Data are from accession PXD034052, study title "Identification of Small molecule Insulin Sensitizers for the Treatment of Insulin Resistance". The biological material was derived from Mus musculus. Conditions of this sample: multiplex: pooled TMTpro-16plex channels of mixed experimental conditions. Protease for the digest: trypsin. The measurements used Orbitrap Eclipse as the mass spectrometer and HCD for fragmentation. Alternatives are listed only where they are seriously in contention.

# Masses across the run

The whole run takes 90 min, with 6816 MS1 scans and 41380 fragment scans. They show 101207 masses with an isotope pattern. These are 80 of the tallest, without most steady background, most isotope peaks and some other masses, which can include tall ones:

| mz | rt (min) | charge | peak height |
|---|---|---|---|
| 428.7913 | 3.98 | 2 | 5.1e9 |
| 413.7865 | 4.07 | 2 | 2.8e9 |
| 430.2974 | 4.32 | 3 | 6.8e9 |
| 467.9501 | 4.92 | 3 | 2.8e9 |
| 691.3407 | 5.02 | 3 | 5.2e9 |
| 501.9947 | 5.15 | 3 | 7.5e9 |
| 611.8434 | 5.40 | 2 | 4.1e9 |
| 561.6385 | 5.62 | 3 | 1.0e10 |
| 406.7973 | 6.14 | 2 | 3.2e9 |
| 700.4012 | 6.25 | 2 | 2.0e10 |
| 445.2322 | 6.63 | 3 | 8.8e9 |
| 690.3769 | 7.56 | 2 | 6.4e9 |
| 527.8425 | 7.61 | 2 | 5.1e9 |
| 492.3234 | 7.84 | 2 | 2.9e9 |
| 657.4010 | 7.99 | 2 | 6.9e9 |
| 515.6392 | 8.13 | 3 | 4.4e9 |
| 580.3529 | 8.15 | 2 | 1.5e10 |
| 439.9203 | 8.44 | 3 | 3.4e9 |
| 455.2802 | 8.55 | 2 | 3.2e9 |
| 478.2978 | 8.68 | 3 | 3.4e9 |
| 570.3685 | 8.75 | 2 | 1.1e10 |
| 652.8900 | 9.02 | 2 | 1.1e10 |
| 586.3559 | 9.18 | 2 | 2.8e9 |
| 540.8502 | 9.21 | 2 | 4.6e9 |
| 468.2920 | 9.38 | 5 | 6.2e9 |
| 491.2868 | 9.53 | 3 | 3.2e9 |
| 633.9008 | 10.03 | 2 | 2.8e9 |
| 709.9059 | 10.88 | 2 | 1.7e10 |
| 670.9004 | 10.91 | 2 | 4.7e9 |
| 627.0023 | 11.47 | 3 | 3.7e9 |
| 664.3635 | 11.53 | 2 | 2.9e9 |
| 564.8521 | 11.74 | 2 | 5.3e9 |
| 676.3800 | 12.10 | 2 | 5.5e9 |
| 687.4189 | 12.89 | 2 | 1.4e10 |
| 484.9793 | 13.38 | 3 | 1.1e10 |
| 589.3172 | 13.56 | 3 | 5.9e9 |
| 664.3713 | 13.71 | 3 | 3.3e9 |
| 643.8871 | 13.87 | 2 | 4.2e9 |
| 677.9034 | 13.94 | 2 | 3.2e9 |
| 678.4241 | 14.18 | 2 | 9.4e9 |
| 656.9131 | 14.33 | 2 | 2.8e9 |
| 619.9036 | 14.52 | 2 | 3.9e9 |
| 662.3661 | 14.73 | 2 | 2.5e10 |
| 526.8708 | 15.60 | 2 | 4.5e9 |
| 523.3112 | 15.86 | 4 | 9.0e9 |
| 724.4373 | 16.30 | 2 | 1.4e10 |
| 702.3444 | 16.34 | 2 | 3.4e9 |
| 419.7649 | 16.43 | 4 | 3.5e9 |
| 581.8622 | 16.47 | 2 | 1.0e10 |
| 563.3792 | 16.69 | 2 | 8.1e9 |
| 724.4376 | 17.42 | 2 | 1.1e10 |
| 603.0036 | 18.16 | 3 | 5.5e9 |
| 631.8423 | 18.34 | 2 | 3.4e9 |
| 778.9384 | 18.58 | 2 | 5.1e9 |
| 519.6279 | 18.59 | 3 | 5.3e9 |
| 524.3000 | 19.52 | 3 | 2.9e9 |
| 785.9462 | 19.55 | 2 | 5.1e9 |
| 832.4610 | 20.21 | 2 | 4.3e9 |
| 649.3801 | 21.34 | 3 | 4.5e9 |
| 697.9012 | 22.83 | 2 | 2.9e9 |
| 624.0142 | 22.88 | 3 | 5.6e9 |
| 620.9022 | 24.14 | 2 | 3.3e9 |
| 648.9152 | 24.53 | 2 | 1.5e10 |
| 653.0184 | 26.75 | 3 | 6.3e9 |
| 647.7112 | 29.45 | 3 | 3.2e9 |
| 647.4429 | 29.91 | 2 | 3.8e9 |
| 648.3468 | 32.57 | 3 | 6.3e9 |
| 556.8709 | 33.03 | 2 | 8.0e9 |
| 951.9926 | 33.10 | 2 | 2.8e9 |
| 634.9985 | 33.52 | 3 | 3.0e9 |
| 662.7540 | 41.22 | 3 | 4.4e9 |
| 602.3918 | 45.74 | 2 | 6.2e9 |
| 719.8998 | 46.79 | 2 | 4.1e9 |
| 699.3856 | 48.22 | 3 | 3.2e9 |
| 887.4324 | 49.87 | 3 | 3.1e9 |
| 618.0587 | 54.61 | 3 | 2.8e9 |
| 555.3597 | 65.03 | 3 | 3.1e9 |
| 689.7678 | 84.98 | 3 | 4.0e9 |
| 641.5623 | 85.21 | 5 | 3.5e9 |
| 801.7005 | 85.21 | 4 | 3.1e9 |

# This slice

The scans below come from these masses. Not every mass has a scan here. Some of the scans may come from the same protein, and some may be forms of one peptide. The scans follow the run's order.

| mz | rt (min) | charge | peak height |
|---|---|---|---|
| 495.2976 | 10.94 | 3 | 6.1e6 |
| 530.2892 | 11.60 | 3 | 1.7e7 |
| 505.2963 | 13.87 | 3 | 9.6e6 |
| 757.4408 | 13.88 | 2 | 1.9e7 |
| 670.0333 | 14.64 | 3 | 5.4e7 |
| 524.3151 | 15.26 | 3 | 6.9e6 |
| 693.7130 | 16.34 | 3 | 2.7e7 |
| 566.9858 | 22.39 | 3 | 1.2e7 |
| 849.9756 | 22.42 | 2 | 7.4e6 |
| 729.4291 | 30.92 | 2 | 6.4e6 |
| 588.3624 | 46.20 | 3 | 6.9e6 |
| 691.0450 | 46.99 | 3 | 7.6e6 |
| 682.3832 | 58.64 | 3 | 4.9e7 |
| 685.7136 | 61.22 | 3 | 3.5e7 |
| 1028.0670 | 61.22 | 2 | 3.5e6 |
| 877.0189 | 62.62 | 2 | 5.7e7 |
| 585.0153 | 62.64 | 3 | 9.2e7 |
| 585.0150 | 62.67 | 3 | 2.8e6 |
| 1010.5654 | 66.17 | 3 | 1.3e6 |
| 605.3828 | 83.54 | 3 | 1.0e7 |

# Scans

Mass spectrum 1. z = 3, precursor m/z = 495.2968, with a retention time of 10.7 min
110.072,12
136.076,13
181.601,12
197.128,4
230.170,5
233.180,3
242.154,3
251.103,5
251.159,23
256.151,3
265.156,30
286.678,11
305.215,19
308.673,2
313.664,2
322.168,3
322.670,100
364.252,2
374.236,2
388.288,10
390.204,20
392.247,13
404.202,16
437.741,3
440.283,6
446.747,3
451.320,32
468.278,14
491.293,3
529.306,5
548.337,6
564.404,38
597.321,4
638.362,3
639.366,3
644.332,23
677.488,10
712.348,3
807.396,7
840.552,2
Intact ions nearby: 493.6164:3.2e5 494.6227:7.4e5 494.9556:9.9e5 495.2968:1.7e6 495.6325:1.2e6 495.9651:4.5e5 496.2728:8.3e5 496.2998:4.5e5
What each peak is: [(451.320, "y1"), (564.404, "y2"), (677.488, "y3"), (840.552, "y4"), (392.247, "b1"), (529.306, "b2"), (265.156, "b2++"), (644.332, "b3"), (322.670, "b3++"), (807.396, "b4"), (404.202, "b4++"), (256.151, "b2-H2O++"), (313.664, "b3-H2O++"), (364.252, "a1"), (110.072, "imm(H)"), (136.076, "imm(Y)"), (305.215, "whole tag")]
Top candidate: [+304.2071]-SHDYILK[+304.2071] (99%)
Protein: Endoplasmic reticulum-Golgi intermediate compartment protein 1 (Ergic1, Q9DC16)

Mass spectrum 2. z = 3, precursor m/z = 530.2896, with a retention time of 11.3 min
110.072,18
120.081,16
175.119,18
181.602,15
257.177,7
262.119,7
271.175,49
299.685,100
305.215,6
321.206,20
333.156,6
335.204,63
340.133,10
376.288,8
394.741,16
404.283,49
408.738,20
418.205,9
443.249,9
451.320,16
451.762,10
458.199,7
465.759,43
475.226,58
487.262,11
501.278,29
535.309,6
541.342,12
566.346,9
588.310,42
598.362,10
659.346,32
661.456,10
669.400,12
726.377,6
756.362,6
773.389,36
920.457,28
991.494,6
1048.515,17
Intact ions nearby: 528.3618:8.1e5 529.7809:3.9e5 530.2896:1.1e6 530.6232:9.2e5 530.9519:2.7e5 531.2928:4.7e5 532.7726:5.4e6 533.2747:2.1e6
What each peak is: [(175.119, "y1"), (418.205, "y4"), (475.226, "y5"), (588.310, "y6"), (659.346, "y7"), (773.389, "y8"), (920.457, "y9"), (991.494, "y10"), (1048.515, "y11"), (404.283, "b1"), (541.342, "b2"), (271.175, "b2++"), (598.362, "b3"), (299.685, "b3++"), (669.400, "b4"), (335.204, "b4++"), (408.738, "b5++"), (465.759, "b6++"), (501.278, "b7++"), (458.199, "y5-NH3"), (756.362, "y8-NH3"), (376.288, "a1"), (262.119, "internal FN"), (333.156, "internal AFN"), (110.072, "imm(H)"), (120.081, "imm(F)"), (305.215, "whole tag")]
Top candidate: [+304.2071]-VHGAFNALGGADR (99%)
Protein: Endoplasmic reticulum-Golgi intermediate compartment protein 1 (Ergic1, Q9DC16)

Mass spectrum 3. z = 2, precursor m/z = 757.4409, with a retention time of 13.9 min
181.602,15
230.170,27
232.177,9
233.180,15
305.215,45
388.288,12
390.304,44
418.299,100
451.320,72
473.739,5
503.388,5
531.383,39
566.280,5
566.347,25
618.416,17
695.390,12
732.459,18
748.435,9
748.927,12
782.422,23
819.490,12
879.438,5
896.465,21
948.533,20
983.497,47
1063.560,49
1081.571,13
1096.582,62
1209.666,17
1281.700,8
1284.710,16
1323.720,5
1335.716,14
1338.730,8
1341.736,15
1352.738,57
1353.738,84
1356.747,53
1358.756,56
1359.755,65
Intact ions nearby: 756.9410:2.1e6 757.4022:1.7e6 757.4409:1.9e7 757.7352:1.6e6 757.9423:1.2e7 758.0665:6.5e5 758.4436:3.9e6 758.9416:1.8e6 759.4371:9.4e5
What each peak is: [(451.320, "y1"), (566.347, "y2"), (695.390, "y3"), (782.422, "y4"), (896.465, "y5"), (983.497, "y6"), (1096.582, "y7"), (418.299, "b1"), (531.383, "b2"), (618.416, "b3"), (732.459, "b4"), (819.490, "b5"), (948.533, "b6"), (1063.560, "b7"), (879.438, "y5-NH3"), (390.304, "a1"), (503.388, "a2"), (748.435, "p-H2O++"), (748.927, "p-NH3++"), (305.215, "whole tag")]
Top candidate: [+304.2071]-ILSNSEDK[+304.2071] (99%)
Protein: Coatomer subunit alpha (Copa, Q8CIE6)

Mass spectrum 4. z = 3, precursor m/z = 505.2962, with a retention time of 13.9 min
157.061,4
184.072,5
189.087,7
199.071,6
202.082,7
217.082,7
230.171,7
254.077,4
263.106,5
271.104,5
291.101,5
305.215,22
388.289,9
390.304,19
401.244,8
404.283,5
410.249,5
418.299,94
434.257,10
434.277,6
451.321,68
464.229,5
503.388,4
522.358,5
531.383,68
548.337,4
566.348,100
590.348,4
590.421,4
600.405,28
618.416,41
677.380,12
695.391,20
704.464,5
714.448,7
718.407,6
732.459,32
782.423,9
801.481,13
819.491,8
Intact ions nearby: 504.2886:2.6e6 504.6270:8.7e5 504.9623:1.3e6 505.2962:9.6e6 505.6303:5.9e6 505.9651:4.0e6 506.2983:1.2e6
The same neutral mass as scan 3, in a different charge state and at about the same time. Shared peaks include scan 3's b2, b3, b4, b5, y1, y2, y3 and y4.
What each peak is: [(451.321, "y1"), (566.348, "y2"), (695.391, "y3"), (782.423, "y4"), (418.299, "b1"), (531.383, "b2"), (618.416, "b3"), (732.459, "b4"), (819.491, "b5"), (548.337, "y2-H2O"), (677.380, "y3-H2O"), (600.405, "b3-H2O"), (714.448, "b4-H2O"), (801.481, "b5-H2O"), (390.304, "a1"), (503.388, "a2"), (590.421, "a3"), (704.464, "a4"), (184.072, "internal SN-H2O"), (189.087, "internal SE-CO"), (199.071, "internal SE-H2O"), (202.082, "internal SN"), (217.082, "internal SE"), (305.215, "whole tag")]
Top candidate: [+304.2071]-ILSNSEDK[+304.2071] (99%)
Protein: Coatomer subunit alpha (Copa, Q8CIE6)

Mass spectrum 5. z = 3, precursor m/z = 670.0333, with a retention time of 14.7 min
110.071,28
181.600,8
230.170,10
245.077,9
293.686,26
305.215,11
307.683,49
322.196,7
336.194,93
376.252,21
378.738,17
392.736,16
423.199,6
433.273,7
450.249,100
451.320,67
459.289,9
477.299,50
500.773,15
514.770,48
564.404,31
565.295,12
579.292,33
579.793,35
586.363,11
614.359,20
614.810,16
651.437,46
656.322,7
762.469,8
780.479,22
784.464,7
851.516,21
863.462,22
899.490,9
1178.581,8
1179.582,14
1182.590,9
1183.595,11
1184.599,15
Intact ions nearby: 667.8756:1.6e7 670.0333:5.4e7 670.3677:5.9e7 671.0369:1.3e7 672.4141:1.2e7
What each peak is: [(451.320, "y1"), (564.404, "y2"), (651.437, "y3"), (780.479, "y4"), (851.516, "y5"), (376.252, "b1"), (477.299, "b2"), (614.359, "b3"), (307.683, "b3++"), (336.194, "b4++"), (784.464, "b5"), (392.736, "b5++"), (899.490, "b6"), (450.249, "b6++"), (514.770, "b7++"), (579.292, "b8++"), (614.810, "b9++"), (762.469, "y4-H2O"), (459.289, "b2-H2O"), (586.363, "a3"), (245.077, "internal DE"), (423.199, "internal HGLD"), (110.071, "imm(H)"), (305.215, "whole tag"), (579.793, "b8++ 13C")]
Top candidate: [+304.2071]-ATHGLDEEAESLK[+304.2071] (99%)
Protein: Coatomer subunit alpha (Copa, Q8CIE6)

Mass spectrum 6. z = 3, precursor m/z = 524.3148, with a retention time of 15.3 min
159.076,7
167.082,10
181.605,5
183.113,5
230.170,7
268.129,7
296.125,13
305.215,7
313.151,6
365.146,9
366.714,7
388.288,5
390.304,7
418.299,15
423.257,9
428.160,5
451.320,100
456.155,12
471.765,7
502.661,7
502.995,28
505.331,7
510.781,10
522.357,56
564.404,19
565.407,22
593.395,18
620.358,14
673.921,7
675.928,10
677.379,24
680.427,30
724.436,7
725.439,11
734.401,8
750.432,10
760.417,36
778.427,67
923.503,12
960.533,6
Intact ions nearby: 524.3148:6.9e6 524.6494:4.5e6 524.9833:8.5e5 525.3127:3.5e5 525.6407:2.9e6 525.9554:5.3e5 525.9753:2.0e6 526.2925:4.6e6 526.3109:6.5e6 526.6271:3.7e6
What each peak is: [(451.320, "y1"), (522.357, "y2"), (593.395, "y3"), (680.427, "y4"), (418.299, "b1"), (505.331, "b2"), (620.358, "b3"), (677.379, "b4"), (778.427, "b5"), (760.417, "b5-H2O"), (960.533, "b7-H2O"), (390.304, "a1"), (750.432, "a5"), (159.076, "internal GT"), (305.215, "whole tag")]
Top candidate: [+304.2071]-ISDGTISAAK[+304.2071] (99%)
Protein: Formin-binding protein 1-like (Fnbp1l, Q8K012)

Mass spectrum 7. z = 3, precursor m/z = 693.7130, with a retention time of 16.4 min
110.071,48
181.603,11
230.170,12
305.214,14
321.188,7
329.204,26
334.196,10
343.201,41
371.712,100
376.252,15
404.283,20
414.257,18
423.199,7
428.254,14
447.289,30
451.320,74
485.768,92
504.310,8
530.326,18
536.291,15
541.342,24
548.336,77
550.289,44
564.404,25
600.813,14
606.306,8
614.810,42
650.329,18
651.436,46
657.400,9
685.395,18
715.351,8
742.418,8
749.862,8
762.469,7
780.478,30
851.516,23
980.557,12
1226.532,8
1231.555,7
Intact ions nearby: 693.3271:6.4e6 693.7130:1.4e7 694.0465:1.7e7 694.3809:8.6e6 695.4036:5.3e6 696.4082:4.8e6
Against scan 5, the neutral mass is about 71.04 Da heavier. Recurring here: that scan's b1, y1, y2, y3, y4 and y5. Moved by the same mass, divided by the ion's charge: that scan's b2 to 548.336 (b3 here), b3 to 685.395 (b4 here), b3++ to 343.201 (b4++ here), b4++ to 371.712 (b5++ here), b5++ to 428.254 (b6++ here).
What each peak is: [(451.320, "y1"), (564.404, "y2"), (651.436, "y3"), (780.478, "y4"), (851.516, "y5"), (980.557, "y6"), (376.252, "b1"), (447.289, "b2"), (548.336, "b3"), (685.395, "b4"), (343.201, "b4++"), (742.418, "b5"), (371.712, "b5++"), (428.254, "b6++"), (485.768, "b7++"), (550.289, "b8++"), (614.810, "b9++"), (650.329, "b10++"), (762.469, "y4-H2O"), (530.326, "b3-H2O"), (334.196, "b4-H2O++"), (657.400, "a4"), (423.199, "internal HGLD"), (110.071, "imm(H)"), (305.214, "whole tag")]
Top candidate: [+304.2071]-AATHGLDEEAESLK[+304.2071] (99%)
Protein: Coatomer subunit alpha (Copa, Q8CIE6)

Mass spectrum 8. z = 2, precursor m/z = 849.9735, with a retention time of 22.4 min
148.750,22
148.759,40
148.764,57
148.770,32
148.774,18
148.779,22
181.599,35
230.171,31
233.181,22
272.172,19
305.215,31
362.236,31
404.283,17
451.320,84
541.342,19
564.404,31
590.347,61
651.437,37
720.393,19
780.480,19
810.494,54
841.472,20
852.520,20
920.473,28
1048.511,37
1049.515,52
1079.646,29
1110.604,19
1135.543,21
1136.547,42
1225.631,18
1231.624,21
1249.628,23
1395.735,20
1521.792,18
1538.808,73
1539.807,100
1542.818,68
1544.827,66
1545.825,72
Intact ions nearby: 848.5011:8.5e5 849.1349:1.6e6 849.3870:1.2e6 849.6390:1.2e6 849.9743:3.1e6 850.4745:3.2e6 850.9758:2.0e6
Relative to scan 5, the neutral mass is about 309.15 Da lighter. Recurring here: scan 5's y1, y2, y3 and y4. Moved by the same mass: scan 5's b6 to 590.347 (b3 here).
What each peak is: [(451.320, "y1"), (564.404, "y2"), (651.437, "y3"), (780.480, "y4"), (362.236, "b1"), (590.347, "b3"), (1048.511, "b7"), (1135.543, "b8"), (305.215, "whole tag")]
Top candidate: [+304.2071]-GLDEEAESLK[+304.2071] (99%)
Protein: Coatomer subunit alpha (Copa, Q8CIE6)

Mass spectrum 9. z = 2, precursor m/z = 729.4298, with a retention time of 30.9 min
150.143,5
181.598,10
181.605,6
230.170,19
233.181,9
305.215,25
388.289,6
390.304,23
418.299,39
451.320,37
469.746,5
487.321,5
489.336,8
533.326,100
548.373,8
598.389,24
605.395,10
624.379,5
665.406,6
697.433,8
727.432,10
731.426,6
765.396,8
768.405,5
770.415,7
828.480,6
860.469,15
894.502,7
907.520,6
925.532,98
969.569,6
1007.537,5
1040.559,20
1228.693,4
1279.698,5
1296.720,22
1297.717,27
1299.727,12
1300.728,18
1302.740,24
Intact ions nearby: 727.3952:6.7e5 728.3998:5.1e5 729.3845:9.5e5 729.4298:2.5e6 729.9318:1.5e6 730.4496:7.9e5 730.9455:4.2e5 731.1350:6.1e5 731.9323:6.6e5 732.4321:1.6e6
What each peak is: [(451.320, "y1"), (598.389, "y2"), (727.432, "y3"), (828.480, "y4"), (925.532, "y5"), (1040.559, "y6"), (418.299, "b1"), (533.326, "b2"), (731.426, "b4"), (860.469, "b5"), (1007.537, "b6"), (907.520, "y5-H2O"), (390.304, "a1"), (305.215, "whole tag")]
Top candidate: [+304.2071]-IDPTEFK[+304.2071] (99%)
Protein: Coatomer subunit alpha (Copa, Q8CIE6)

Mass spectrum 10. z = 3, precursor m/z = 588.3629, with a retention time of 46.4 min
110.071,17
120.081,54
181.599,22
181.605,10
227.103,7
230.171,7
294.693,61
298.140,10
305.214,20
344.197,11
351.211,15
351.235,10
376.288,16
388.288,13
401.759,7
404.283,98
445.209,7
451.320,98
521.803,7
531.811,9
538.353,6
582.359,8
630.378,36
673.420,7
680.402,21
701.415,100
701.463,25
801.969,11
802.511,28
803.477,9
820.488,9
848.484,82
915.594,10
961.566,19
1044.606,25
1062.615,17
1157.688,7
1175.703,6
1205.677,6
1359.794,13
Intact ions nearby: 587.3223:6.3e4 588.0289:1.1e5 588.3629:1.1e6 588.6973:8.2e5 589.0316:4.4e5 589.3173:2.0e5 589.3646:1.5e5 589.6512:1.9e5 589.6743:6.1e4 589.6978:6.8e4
What each peak is: [(451.320, "y1"), (294.693, "y2++"), (701.463, "y3"), (351.235, "y3++"), (802.511, "y4"), (401.759, "y4++"), (915.594, "y5"), (1359.794, "y9"), (680.402, "y9++"), (404.283, "b1"), (630.378, "b3"), (701.415, "b4"), (848.484, "b5"), (961.566, "b6"), (1062.615, "b7"), (1175.703, "b8"), (1044.606, "b7-H2O"), (1157.688, "b8-H2O"), (376.288, "a1"), (673.420, "a4"), (820.488, "a5"), (582.359, "p-H2O+++"), (227.103, "internal PE"), (298.140, "internal PEA"), (445.209, "internal PEAF"), (110.071, "imm(H)"), (120.081, "imm(F)"), (305.214, "whole tag")]
Top candidate: [+304.2071]-VPEAFLTLHK[+304.2071] (99%)
Protein: Alpha-ketoglutarate-dependent dioxygenase FTO (Fto, Q8BGW1)

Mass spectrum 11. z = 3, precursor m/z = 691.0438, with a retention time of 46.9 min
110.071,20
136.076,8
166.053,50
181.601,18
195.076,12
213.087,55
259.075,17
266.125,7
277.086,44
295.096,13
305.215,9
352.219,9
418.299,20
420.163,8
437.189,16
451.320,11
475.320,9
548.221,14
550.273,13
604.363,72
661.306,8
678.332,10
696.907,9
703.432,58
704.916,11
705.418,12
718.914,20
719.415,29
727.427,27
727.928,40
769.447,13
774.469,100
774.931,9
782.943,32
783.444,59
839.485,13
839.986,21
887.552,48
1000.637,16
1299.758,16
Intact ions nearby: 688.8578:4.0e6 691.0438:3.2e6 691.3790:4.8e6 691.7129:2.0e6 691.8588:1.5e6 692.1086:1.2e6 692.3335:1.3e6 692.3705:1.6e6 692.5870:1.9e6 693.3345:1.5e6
What each peak is: [(166.053, "y1"), (295.096, "y2"), (418.299, "b1"), (475.320, "b2"), (604.363, "b3"), (703.432, "b4"), (774.469, "b5"), (887.552, "b6"), (1000.637, "b7"), (1299.758, "b10"), (718.914, "b11++"), (782.943, "b12++"), (839.485, "b13++"), (277.086, "y2-H2O"), (266.125, "internal HQ"), (437.189, "internal QGNH"), (110.071, "imm(H)"), (305.215, "whole tag"), (719.415, "b11++ 13C"), (783.444, "b12++ 13C"), (839.986, "b13++ 13C")]
Top candidate: [+304.2071]-LGEVALLQGNHQIVEM[+15.9949] (99%)
Protein: Coatomer subunit alpha (Copa, Q8CIE6)

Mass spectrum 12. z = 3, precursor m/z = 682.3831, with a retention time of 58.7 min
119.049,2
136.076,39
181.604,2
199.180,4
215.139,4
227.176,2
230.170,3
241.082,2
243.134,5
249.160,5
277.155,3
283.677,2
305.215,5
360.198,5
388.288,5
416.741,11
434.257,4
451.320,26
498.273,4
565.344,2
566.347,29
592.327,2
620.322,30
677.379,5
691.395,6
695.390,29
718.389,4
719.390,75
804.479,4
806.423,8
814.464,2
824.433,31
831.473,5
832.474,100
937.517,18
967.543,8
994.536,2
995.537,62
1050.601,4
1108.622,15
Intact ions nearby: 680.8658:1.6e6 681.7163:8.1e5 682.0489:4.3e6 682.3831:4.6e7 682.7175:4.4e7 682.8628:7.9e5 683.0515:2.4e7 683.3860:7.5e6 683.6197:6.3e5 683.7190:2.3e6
What each peak is: [(451.320, "y1"), (566.347, "y2"), (283.677, "y2++"), (695.390, "y3"), (824.433, "y4"), (937.517, "y5"), (1050.601, "y6"), (434.257, "b1"), (620.322, "b3"), (719.390, "b4"), (832.474, "b5"), (995.537, "b6"), (1108.622, "b7"), (677.379, "y3-H2O"), (806.423, "y4-H2O"), (814.464, "b5-H2O"), (592.327, "a3"), (691.395, "a4"), (804.479, "a5"), (967.543, "a6"), (199.180, "internal II-CO"), (215.139, "internal IE-CO"), (227.176, "internal II"), (243.134, "internal IE"), (249.160, "internal LY-CO"), (277.155, "internal LY"), (136.076, "imm(Y)"), (305.215, "whole tag")]
Top candidate: [+304.2071]-EGEVLYIIEEDK[+304.2071] (99%)
Protein: Formin-binding protein 1-like (Fnbp1l, Q8K012)

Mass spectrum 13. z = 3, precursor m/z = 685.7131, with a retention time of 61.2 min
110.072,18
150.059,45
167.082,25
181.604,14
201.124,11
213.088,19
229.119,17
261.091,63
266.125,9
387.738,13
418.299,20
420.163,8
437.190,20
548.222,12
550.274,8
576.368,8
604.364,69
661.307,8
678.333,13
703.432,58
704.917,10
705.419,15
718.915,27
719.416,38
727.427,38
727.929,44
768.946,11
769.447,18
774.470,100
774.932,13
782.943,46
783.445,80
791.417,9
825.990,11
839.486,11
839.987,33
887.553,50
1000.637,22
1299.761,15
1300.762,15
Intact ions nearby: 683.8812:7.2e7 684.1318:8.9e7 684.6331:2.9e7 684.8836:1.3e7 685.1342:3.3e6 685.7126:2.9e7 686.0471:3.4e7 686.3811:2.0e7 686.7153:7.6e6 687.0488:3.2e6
Compared with scan 11, this peptide measures about 15.99 Da lighter. Shared peaks include that scan's b4, b5, b6, b7, b10, b11++, b12++ and b13++. Shifted by that mass: that scan's y1 to 150.059.
What each peak is: [(150.059, "y1"), (418.299, "b1"), (604.364, "b3"), (703.432, "b4"), (774.470, "b5"), (887.553, "b6"), (1000.637, "b7"), (1299.761, "b10"), (718.915, "b11++"), (782.943, "b12++"), (839.486, "b13++"), (261.091, "y2-H2O"), (576.368, "a3"), (201.124, "internal EV-CO"), (229.119, "internal EV"), (266.125, "internal HQ"), (437.190, "internal QGNH"), (110.072, "imm(H)"), (719.416, "b11++ 13C"), (783.445, "b12++ 13C"), (1300.762, "b10 13C")]
Top candidate: [+304.2071]-LGEVALLQGNHQIVEM (99%)
Protein: Coatomer subunit alpha (Copa, Q8CIE6)

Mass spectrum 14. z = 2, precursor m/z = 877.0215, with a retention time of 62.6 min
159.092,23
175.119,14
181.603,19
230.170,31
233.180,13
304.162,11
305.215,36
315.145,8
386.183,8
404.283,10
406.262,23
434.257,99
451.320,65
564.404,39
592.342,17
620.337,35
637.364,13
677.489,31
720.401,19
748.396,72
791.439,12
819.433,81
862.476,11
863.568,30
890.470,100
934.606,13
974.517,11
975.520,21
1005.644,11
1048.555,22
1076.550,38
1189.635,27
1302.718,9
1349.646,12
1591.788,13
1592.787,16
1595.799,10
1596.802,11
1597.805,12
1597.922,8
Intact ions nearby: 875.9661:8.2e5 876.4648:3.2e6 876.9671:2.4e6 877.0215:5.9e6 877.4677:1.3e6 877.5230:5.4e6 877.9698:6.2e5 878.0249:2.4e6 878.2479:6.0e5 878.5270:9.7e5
What each peak is: [(451.320, "y1"), (564.404, "y2"), (677.489, "y3"), (863.568, "y4"), (934.606, "y5"), (1005.644, "y6"), (434.257, "b1"), (620.337, "b2"), (748.396, "b3"), (819.433, "b4"), (890.470, "b5"), (1076.550, "b6"), (1189.635, "b7"), (1302.718, "b8"), (406.262, "a1"), (592.342, "a2"), (720.401, "a3"), (791.439, "a4"), (862.476, "a5"), (1048.555, "a6"), (315.145, "internal WQ"), (386.183, "internal WQA"), (159.092, "imm(W)"), (305.215, "whole tag")]
Top candidate: [+304.2071]-EWQAAWLLK[+304.2071] (99%)
Protein: Deoxyribose-phosphate aldolase (Dera, Q91YP3)

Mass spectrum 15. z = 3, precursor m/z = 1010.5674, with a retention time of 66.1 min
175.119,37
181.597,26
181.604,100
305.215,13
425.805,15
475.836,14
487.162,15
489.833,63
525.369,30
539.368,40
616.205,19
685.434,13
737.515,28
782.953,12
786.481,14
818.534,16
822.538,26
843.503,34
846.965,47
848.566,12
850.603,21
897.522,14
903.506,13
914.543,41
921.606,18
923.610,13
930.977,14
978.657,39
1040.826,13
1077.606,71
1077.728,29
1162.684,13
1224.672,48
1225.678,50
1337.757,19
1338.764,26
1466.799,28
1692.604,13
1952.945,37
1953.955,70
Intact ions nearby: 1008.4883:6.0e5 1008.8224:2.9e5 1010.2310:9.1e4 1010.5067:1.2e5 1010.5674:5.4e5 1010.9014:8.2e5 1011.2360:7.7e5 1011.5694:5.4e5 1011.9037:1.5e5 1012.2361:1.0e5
What each peak is: [(175.119, "y1"), (685.434, "y6"), (786.481, "y7"), (843.503, "y8"), (914.543, "y9"), (1077.606, "y10"), (1224.672, "y11"), (1337.757, "y12"), (1466.799, "y13"), (1952.945, "y17"), (737.515, "b1"), (850.603, "b2"), (425.805, "b2++"), (978.657, "b3"), (489.833, "b3++"), (1077.728, "b4"), (539.368, "b4++"), (846.965, "b9++"), (903.506, "b10++"), (897.522, "y9-NH3"), (487.162, "internal PNC[+57.0215]D"), (616.205, "internal PNC[+57.0215]DE"), (305.215, "whole tag"), (1225.678, "y11 13C"), (1338.764, "y12 13C"), (1953.955, "y17 13C")]
Top candidate: [+304.2071]-K[+304.2071]IQVPNC[+57.0215]DEIFYAGTGNLLLR (99%)
Protein: Coatomer subunit alpha (Copa, Q8CIE6)

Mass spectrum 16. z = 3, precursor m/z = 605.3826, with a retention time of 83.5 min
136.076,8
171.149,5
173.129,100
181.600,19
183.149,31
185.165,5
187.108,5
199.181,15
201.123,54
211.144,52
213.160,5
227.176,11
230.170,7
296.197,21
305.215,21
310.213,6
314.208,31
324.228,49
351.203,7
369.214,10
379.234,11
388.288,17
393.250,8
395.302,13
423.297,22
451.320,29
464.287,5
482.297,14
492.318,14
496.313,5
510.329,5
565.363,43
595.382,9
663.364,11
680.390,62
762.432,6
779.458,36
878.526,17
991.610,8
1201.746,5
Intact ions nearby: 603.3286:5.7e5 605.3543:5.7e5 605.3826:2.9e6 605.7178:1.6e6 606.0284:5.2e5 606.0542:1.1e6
What each peak is: [(451.320, "y1"), (565.363, "y2"), (680.390, "y3"), (779.458, "y4"), (878.526, "y5"), (991.610, "y6"), (496.313, "y6++"), (1201.746, "y8"), (201.123, "b2"), (314.208, "b3"), (663.364, "y3-NH3"), (762.432, "y4-NH3"), (296.197, "b3-H2O"), (595.382, "b6-H2O"), (173.129, "a2"), (183.149, "internal PL-CO"), (185.165, "internal LV-CO"), (187.108, "internal SV"), (199.181, "internal IL-CO"), (211.144, "internal PL"), (213.160, "internal LV"), (227.176, "internal IL"), (310.213, "internal VPL"), (324.228, "internal PLL"), (423.297, "internal VPLL"), (305.215, "whole tag")]
Top candidate: SILLSVPLLVVDNK[+304.2071] (99%)
Protein: Coatomer subunit alpha (Copa, Q8CIE6)

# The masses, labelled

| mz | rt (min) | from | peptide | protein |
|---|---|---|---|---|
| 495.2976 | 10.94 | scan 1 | [+304.2071]-SHDYILK[+304.2071] | Ergic1 |
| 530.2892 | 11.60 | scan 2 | [+304.2071]-VHGAFNALGGADR | Ergic1 |
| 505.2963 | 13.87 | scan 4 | [+304.2071]-ILSNSEDK[+304.2071] | Copa |
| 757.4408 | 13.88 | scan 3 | [+304.2071]-ILSNSEDK[+304.2071] | Copa |
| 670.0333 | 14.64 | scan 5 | [+304.2071]-ATHGLDEEAESLK[+304.2071] | Copa |
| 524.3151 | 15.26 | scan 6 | [+304.2071]-ISDGTISAAK[+304.2071] | Fnbp1l |
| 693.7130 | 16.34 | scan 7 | [+304.2071]-AATHGLDEEAESLK[+304.2071] | Copa |
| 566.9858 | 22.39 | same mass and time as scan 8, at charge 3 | [+304.2071]-GLDEEAESLK[+304.2071] | Copa |
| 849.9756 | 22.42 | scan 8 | [+304.2071]-GLDEEAESLK[+304.2071] | Copa |
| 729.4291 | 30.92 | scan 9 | [+304.2071]-IDPTEFK[+304.2071] | Copa |
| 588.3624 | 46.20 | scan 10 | [+304.2071]-VPEAFLTLHK[+304.2071] | Fto |
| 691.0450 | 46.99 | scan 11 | [+304.2071]-LGEVALLQGNHQIVEM[+15.9949] | Copa |
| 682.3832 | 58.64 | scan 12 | [+304.2071]-EGEVLYIIEEDK[+304.2071] | Fnbp1l |
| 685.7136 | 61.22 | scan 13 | [+304.2071]-LGEVALLQGNHQIVEM | Copa |
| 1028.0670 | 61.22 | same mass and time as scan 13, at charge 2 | [+304.2071]-LGEVALLQGNHQIVEM | Copa |
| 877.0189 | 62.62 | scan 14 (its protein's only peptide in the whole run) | [+304.2071]-EWQAAWLLK[+304.2071] | Dera (rests on one peptide) |
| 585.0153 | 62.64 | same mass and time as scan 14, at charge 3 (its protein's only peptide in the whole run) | [+304.2071]-EWQAAWLLK[+304.2071] | Dera (rests on one peptide) |
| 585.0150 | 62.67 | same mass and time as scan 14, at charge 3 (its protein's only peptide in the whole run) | [+304.2071]-EWQAAWLLK[+304.2071] | Dera (rests on one peptide) |
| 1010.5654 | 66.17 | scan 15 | [+304.2071]-K[+304.2071]IQVPNC[+57.0215]DEIFYAGTGNLLLR | Copa |
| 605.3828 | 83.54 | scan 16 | SILLSVPLLVVDNK[+304.2071] | Copa |

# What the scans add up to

- Scans 1 and 2: 2 peptides of Endoplasmic reticulum-Golgi intermediate compartment protein 1 (Ergic1, Q9DC16). These scans cover residues 164-176 and 184-190 of its 290 residues.
- Scans 3, 4, 5, 7, 8, 9, 11, 13, 15 and 16: 8 peptides of Coatomer subunit alpha (Copa, Q8CIE6). These scans cover residues 264-271, 447-467, 592-598, 677-692, 762-775 and 1031-1044 of its 1224 residues.
- Scans 6 and 12: 2 peptides of Formin-binding protein 1-like (Fnbp1l, Q8K012). These scans cover residues 294-303 and 561-572 of its 605 residues.